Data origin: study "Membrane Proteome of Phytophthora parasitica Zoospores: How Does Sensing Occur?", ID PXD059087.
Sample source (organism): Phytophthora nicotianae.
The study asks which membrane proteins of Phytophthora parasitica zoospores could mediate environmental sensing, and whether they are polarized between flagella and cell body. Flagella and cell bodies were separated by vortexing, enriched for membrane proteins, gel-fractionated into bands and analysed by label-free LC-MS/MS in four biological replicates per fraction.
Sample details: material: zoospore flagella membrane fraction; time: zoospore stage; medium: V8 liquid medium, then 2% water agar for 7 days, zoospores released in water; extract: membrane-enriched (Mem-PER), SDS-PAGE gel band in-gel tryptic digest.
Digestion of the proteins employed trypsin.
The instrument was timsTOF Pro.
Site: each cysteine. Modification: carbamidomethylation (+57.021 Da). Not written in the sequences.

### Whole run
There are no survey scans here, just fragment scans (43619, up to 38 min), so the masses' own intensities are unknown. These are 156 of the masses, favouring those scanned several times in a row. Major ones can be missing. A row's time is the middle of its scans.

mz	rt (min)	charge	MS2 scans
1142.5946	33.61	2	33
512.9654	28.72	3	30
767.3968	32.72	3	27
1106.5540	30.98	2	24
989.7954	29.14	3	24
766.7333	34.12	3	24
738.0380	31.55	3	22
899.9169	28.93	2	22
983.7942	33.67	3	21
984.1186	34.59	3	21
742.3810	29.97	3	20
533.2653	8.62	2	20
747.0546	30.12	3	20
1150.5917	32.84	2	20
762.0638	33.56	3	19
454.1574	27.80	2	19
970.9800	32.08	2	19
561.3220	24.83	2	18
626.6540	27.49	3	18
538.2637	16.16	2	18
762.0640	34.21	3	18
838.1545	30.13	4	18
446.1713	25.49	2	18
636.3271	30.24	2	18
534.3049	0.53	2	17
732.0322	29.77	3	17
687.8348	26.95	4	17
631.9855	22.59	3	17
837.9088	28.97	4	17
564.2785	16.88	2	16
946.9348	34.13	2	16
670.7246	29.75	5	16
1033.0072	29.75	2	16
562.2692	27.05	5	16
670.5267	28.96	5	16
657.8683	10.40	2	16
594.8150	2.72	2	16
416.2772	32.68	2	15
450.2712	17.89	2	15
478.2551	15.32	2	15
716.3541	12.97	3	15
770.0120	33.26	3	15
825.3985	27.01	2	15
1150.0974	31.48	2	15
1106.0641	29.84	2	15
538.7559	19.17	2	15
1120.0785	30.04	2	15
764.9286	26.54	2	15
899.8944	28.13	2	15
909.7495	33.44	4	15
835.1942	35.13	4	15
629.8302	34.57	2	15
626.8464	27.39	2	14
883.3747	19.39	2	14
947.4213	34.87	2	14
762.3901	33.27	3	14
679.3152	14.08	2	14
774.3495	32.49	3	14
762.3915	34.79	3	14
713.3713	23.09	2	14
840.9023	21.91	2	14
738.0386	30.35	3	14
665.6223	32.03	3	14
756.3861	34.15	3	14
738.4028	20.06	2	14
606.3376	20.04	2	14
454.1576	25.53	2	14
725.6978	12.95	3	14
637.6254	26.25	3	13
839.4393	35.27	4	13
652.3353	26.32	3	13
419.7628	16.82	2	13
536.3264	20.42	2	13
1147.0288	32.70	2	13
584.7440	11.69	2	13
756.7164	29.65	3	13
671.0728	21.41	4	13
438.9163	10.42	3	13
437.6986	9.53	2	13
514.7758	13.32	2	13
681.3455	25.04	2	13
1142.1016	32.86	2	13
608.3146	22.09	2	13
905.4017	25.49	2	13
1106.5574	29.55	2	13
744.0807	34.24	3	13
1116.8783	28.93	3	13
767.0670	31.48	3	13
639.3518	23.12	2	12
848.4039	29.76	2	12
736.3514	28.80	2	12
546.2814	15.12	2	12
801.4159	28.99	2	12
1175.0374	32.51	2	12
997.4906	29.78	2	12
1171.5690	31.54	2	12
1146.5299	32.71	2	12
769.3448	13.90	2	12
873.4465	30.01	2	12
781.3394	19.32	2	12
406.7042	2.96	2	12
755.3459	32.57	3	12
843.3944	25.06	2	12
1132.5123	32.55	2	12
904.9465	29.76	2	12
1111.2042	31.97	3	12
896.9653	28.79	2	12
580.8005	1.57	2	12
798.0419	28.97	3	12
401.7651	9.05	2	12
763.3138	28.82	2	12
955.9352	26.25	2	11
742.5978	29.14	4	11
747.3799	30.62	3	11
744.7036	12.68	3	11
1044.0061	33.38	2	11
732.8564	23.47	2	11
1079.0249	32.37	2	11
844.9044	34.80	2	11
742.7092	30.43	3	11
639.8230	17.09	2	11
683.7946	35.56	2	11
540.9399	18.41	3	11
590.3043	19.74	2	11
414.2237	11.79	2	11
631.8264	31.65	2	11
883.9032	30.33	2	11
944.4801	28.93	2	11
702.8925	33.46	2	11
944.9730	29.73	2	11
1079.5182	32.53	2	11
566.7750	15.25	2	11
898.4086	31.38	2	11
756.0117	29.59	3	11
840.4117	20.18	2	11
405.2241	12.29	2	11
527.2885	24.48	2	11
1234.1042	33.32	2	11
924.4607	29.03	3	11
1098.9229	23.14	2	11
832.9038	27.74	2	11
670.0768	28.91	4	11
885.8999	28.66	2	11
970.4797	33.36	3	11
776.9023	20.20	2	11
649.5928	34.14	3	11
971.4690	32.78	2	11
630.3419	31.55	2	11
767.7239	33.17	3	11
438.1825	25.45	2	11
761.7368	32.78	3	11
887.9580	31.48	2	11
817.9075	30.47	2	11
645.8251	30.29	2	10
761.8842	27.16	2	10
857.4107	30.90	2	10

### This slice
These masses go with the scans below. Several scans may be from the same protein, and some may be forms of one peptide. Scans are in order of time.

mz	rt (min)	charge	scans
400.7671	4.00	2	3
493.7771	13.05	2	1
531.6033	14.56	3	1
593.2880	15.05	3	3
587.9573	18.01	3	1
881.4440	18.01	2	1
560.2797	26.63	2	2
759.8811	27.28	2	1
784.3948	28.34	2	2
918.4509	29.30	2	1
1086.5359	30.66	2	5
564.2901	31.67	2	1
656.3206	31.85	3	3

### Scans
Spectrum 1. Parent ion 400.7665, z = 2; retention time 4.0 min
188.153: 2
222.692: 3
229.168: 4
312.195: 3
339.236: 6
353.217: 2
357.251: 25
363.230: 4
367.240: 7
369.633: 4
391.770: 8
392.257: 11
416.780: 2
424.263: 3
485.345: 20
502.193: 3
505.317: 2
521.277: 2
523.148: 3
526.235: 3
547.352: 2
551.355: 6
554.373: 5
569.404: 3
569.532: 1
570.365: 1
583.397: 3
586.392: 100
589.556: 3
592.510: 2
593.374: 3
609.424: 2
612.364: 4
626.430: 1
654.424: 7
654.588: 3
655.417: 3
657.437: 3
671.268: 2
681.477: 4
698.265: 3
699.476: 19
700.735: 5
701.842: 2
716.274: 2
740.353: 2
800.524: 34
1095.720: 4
Peptide: TLTKPIK
Posterior probability: 0.90
Assignments:
y3: 357.251
p-NH3^2: 392.257
y4: 485.345
y5: 586.392
b6: 654.424
y6: 699.476
p: 800.524

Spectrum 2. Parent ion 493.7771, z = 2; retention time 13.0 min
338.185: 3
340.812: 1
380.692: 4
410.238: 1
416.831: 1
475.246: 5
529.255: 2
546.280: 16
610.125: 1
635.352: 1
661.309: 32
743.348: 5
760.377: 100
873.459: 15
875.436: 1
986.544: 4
Peptide: LIVDAHYR
Posterior probability: 0.99
Assignments:
y2: 338.185
y6^2: 380.692
y3: 475.246
y4-NH3: 529.255
y4: 546.280
y5: 661.309
y6-NH3: 743.348
y6: 760.377
y7: 873.459
p: 986.544

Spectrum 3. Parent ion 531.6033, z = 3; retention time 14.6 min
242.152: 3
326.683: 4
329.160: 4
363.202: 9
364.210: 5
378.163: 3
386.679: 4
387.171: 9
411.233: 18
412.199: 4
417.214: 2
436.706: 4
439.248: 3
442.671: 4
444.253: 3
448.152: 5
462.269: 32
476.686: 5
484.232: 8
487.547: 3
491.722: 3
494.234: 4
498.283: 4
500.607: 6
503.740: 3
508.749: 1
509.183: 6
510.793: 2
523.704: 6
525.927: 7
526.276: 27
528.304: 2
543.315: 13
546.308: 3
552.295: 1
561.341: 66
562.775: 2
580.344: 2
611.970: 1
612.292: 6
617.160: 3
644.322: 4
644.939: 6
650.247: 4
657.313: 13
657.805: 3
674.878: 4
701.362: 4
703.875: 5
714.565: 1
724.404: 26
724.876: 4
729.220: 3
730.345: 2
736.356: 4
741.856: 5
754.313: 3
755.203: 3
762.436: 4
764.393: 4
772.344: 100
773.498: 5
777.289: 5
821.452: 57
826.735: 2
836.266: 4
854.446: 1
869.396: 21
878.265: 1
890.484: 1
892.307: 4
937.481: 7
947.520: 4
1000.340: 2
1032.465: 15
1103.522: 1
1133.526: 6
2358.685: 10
Peptide: RPASNMDPYVVTSR
Posterior probability: 0.99
Assignments:
b6^2: 329.160
y3: 363.202
b7-NH3^2: 378.163
b7^2: 386.679
y7^2: 411.233
y4-H2O: 444.253
int(SNMD): 448.152
y4: 462.269
a5: 498.283
p-NH3^3: 525.927
b5: 526.276
y5: 561.341
b6: 657.313
b12-NH3^2: 657.805
y6: 724.404
b7: 772.344
y7: 821.452
b8: 869.396
b9: 1032.465

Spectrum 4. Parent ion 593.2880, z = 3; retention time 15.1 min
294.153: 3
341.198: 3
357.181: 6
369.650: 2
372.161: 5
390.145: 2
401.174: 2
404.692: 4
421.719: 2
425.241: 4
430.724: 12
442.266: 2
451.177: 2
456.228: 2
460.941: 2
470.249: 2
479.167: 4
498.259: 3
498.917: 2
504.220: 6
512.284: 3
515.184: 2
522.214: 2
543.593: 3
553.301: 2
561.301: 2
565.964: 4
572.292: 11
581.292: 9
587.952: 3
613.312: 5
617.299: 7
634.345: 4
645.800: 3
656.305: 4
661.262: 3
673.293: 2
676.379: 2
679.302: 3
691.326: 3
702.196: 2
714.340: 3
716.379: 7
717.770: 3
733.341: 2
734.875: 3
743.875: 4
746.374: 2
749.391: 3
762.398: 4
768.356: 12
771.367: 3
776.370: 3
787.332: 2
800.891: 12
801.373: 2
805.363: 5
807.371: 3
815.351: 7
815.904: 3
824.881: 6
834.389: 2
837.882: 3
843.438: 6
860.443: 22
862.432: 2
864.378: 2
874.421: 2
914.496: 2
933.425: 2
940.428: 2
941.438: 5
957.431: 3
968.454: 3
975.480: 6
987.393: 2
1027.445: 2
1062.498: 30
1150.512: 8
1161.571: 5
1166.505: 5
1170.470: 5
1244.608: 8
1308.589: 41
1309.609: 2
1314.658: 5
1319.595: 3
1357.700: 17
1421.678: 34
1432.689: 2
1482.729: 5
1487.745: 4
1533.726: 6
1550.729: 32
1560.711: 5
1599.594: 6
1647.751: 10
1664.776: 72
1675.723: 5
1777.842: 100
Peptide: LNELM[Oxidation]VSDPEKEETK
Posterior probability: 0.99
Assignments:
b3: 357.181
y7-H2O^2: 421.719
y7^2: 430.724
b5-CH4SO: 553.301
y10-H2O^2: 572.292
y10^2: 581.292
b5: 617.299
y5: 634.345
y11-H2O^2: 645.800
int(PEKEET): 714.340
b6: 716.379
y6-NH3: 746.374
b14-H2O^2: 807.371
y7: 860.443
y8: 975.480
y9: 1062.498
y10: 1161.571
y11-CH4SO: 1244.608
y11: 1308.589
y12-CH4SO: 1357.700
y12: 1421.678
y13-NH3: 1533.726
y13: 1550.729
y14-NH3: 1647.751
y14: 1664.776

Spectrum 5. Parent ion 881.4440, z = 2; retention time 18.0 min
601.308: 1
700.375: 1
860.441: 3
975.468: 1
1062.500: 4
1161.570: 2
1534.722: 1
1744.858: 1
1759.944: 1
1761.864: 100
Relative to scan 4, this peptide measures about 15.97 Da lighter. Shared peaks include that scan's y7, y8, y9 and y10.
Peptide: LNELMVSDPEKEETK
Posterior probability: 0.90
Assignments:
b5: 601.308
b6: 700.375
y7: 860.441
y8: 975.468
y9: 1062.500
y10: 1161.570
p: 1761.864

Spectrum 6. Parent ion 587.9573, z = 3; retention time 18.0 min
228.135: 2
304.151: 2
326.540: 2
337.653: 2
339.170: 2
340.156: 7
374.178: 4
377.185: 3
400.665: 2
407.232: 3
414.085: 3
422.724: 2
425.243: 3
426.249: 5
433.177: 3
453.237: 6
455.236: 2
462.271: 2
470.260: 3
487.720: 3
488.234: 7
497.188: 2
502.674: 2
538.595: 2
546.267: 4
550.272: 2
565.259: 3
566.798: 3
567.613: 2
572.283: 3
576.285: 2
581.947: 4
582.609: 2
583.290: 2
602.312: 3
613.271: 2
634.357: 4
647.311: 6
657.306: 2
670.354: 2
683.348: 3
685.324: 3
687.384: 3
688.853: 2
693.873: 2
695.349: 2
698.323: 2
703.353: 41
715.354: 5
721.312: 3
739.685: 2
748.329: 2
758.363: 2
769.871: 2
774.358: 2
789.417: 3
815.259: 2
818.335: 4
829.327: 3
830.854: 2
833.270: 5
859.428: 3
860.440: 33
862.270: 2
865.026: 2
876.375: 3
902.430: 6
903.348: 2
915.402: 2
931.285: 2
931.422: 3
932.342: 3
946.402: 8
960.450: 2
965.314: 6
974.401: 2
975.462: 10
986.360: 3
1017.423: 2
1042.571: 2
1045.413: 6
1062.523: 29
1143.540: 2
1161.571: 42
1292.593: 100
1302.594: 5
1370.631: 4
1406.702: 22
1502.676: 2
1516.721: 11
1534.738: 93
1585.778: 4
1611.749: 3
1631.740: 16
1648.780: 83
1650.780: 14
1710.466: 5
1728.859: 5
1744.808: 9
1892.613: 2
Same neutral mass as scan 5, in a different charge state and at about the same time. The peaks in common include scan 5's y7, y8 and y10.
Peptide: LNELMVSDPEKEETK
Posterior probability: 0.99
Assignments:
b2: 228.135
b3-H2O: 339.170
b3-NH3: 340.156
int(ELM): 374.178
int(MVSD): 433.177
b4-NH3: 453.237
b4: 470.260
y8^2: 488.234
y10-H2O^2: 572.283
p-H2O^3: 581.947
b5-H2O: 583.290
b6-NH3: 683.348
y12^2: 703.353
y7: 860.440
b8: 902.430
y8: 975.462
y10-H2O: 1143.540
y10: 1161.571
y11: 1292.593
y13-H2O: 1516.721
y13: 1534.738
y14-NH3: 1631.740
y14: 1648.780

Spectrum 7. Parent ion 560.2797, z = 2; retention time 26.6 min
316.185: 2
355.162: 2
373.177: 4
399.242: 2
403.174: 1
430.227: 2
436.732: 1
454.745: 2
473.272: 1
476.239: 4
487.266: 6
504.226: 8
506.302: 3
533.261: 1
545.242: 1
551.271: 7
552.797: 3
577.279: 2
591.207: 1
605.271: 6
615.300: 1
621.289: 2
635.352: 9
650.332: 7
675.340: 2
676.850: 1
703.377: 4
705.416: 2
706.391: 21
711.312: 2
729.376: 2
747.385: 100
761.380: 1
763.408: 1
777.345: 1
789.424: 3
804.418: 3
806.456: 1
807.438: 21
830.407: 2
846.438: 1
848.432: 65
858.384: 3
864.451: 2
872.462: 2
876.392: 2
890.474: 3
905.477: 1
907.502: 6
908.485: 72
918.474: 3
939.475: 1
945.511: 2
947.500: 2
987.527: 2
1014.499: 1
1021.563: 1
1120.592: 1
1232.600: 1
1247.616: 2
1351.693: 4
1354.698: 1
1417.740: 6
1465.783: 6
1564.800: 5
Peptide: DGVTPYGWPK
Posterior probability: 0.99
Assignments:
b4-H2O: 355.162
b4: 373.177
y4: 487.266
int(PYGW): 504.226
p-H2O^2: 551.271
y5: 650.332
y6: 747.385
y7: 848.432
b8-H2O: 858.384
b8: 876.392
y8: 947.500

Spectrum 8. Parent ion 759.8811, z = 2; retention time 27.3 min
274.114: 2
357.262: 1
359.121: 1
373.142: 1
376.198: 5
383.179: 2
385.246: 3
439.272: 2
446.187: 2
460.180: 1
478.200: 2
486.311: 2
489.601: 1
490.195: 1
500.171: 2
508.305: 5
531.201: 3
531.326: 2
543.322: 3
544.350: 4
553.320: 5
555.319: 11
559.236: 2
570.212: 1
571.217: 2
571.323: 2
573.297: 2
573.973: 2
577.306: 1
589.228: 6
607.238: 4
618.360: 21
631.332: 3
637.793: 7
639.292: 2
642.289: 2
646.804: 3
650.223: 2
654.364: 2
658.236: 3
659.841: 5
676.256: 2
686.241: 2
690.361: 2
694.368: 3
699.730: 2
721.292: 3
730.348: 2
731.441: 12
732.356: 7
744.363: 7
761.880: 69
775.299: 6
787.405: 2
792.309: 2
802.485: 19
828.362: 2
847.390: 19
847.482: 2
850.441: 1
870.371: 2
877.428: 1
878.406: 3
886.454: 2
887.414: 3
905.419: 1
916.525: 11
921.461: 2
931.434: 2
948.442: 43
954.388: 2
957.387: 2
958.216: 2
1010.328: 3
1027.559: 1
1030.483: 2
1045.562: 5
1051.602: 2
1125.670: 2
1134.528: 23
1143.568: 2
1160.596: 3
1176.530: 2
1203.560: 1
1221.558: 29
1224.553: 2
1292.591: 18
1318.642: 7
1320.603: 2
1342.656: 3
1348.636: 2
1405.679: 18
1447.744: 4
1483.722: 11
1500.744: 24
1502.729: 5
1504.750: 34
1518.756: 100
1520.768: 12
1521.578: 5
Peptide: LLASWTDDQINSR
Posterior probability: 0.99
Assignments:
int(DDQ): 359.121
y3: 376.198
b4: 385.246
int(SWTD): 490.195
b5-H2O: 553.320
b5: 571.323
y11-H2O^2: 637.793
y11^2: 646.804
b6-H2O: 654.364
y6: 732.356
b7: 787.405
y7: 847.390
y8: 948.442
b9: 1030.483
y9: 1134.528
b10: 1143.568
y10-H2O: 1203.560
y10: 1221.558
y11: 1292.591
y12: 1405.679
p: 1518.756

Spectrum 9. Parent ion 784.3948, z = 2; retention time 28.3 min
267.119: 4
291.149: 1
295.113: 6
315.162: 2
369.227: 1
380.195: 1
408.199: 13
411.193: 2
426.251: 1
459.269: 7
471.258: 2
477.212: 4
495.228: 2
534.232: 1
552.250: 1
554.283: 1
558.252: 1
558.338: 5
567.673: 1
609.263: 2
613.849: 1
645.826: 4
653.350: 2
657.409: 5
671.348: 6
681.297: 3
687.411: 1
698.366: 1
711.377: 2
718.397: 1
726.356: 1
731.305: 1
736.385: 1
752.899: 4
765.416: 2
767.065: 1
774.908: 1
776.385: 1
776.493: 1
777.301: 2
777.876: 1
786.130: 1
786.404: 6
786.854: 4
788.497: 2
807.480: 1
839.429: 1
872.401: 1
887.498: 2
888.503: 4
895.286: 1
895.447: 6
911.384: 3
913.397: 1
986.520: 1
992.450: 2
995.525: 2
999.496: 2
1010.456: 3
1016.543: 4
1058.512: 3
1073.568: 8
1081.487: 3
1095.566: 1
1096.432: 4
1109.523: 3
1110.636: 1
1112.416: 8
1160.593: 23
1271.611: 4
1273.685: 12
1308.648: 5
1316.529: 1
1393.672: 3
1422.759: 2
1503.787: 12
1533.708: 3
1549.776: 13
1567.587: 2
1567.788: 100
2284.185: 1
Peptide: M[Oxidation]FISGETEVVGNLR
Posterior probability: 0.99
Assignments:
a2: 267.119
b2: 295.113
b3: 408.199
y4: 459.269
b4-H2O: 477.212
b4: 495.228
b5: 552.250
y5: 558.338
y6: 657.409
b6: 681.297
y8: 887.498
b8: 911.384
b9-H2O: 992.450
b9: 1010.456
y9: 1016.543
y10: 1073.568
b10: 1109.523
y11: 1160.593
y12: 1273.685
b13: 1393.672
p: 1567.788

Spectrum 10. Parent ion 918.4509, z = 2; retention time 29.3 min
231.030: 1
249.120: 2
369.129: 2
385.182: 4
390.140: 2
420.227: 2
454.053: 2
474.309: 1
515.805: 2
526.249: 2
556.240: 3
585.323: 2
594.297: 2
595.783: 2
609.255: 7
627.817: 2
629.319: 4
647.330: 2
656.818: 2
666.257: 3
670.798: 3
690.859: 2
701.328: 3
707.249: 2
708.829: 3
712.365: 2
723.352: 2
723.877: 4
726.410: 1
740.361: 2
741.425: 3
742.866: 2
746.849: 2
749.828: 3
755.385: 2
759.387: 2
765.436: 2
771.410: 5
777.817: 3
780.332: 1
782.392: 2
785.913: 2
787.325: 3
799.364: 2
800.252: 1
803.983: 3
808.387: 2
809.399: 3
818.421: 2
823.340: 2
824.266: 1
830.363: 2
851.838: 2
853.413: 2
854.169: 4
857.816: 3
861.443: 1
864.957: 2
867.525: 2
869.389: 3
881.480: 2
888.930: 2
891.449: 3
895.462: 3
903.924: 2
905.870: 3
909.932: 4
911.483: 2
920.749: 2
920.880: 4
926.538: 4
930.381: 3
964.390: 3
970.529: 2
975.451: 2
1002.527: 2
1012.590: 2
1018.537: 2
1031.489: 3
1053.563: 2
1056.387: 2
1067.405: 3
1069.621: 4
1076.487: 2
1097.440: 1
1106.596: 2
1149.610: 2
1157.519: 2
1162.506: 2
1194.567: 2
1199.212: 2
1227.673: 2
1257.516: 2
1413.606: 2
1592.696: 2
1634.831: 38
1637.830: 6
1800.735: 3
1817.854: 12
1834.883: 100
Peptide: NSPM[Oxidation]YGTGSAILELNPR
Posterior probability: 0.90
Assignments:
b6: 666.257
y6: 741.425
y15-NH3^2: 809.399
y16^2: 861.443
p-NH3^2: 909.932
b10-H2O: 964.390
y9: 1012.590
b11-CH4SO: 1031.489
y10: 1069.621
y12: 1227.673
y15: 1634.831

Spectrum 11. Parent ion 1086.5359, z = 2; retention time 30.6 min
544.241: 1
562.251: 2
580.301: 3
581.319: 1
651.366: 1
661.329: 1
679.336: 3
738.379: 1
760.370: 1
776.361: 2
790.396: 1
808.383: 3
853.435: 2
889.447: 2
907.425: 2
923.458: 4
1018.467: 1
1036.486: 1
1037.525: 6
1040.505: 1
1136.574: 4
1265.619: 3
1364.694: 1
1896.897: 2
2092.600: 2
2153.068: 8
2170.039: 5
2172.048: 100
Peptide: unidentified

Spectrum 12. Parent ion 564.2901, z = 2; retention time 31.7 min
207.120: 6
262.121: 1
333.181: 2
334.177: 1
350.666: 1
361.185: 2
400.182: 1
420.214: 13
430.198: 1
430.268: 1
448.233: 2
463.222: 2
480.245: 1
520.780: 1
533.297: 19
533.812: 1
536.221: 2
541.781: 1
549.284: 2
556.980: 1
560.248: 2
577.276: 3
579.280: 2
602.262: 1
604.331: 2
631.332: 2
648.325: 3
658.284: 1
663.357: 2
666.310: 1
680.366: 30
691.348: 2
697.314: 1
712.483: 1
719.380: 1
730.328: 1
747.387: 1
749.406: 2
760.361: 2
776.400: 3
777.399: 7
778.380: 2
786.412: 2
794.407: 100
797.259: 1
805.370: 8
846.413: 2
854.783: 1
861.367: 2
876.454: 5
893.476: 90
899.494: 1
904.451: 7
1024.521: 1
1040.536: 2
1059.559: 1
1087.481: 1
Peptide: unidentified

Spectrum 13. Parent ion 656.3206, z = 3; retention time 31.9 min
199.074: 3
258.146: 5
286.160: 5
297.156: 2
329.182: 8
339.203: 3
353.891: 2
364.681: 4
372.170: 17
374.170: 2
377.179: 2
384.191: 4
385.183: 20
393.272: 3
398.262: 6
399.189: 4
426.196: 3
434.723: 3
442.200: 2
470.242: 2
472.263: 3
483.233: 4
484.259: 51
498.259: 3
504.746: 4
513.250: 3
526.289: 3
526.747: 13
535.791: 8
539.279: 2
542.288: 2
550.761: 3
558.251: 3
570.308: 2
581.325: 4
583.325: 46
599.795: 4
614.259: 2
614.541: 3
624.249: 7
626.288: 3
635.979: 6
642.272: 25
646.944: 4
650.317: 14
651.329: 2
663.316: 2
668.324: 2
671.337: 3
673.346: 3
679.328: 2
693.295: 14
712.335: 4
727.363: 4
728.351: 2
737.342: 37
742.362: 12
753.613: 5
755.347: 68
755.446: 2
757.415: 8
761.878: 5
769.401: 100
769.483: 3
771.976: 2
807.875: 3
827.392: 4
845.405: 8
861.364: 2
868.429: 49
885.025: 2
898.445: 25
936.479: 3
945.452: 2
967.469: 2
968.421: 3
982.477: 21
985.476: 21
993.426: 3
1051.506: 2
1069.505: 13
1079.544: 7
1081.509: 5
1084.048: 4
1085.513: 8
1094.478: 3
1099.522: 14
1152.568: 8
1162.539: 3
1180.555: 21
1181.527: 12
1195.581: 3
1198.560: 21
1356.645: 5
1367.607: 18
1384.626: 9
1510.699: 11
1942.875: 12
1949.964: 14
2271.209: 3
Peptide: unidentified

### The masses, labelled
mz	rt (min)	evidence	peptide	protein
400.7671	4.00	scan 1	TLTKPIK	Glutamine synthetase (W2NL14)
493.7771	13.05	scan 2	LIVDAHYR	Glutamine synthetase (W2NL14)
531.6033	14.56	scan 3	RPASNMDPYVVTSR	Glutamine synthetase (W2NL14)
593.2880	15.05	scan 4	LNELM[Oxidation]VSDPEKEETK	Endoplasmin (A0A0W8C7F1)
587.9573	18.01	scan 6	LNELMVSDPEKEETK	Endoplasmin (A0A0W8C7F1)
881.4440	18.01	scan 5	LNELMVSDPEKEETK	Endoplasmin (A0A0W8C7F1)
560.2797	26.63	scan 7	DGVTPYGWPK	Glutamine synthetase (W2NL14)
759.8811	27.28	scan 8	LLASWTDDQINSR	Multiple inositol polyphosphate phosphatase 1 (W2K725)
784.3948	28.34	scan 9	M[Oxidation]FISGETEVVGNLR	Multiple inositol polyphosphate phosphatase 1 (W2K725)
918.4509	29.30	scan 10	NSPM[Oxidation]YGTGSAILELNPR	Endoplasmin (A0A0W8C7F1)
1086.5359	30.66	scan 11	unassigned	-
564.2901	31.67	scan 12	unassigned	-
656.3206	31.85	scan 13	unassigned	-

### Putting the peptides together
- Scans 1, 2, 3 and 7: 4 peptides of Glutamine synthetase (L914_07087, W2NL14). These scans cover residues 164-170, 261-270, 293-300 and 456-469 of its 479 residues.
- Scans 4, 5, 6 and 10: 2 peptides of Endoplasmin (AM587_10017650, A0A0W8C7F1). These scans cover residues 709-725 and 732-746 of its 835 residues.
- Scans 8 and 9: 2 peptides of Multiple inositol polyphosphate phosphatase 1 (L917_18595, W2K725). These scans cover residues 360-373 and 395-407 of its 489 residues.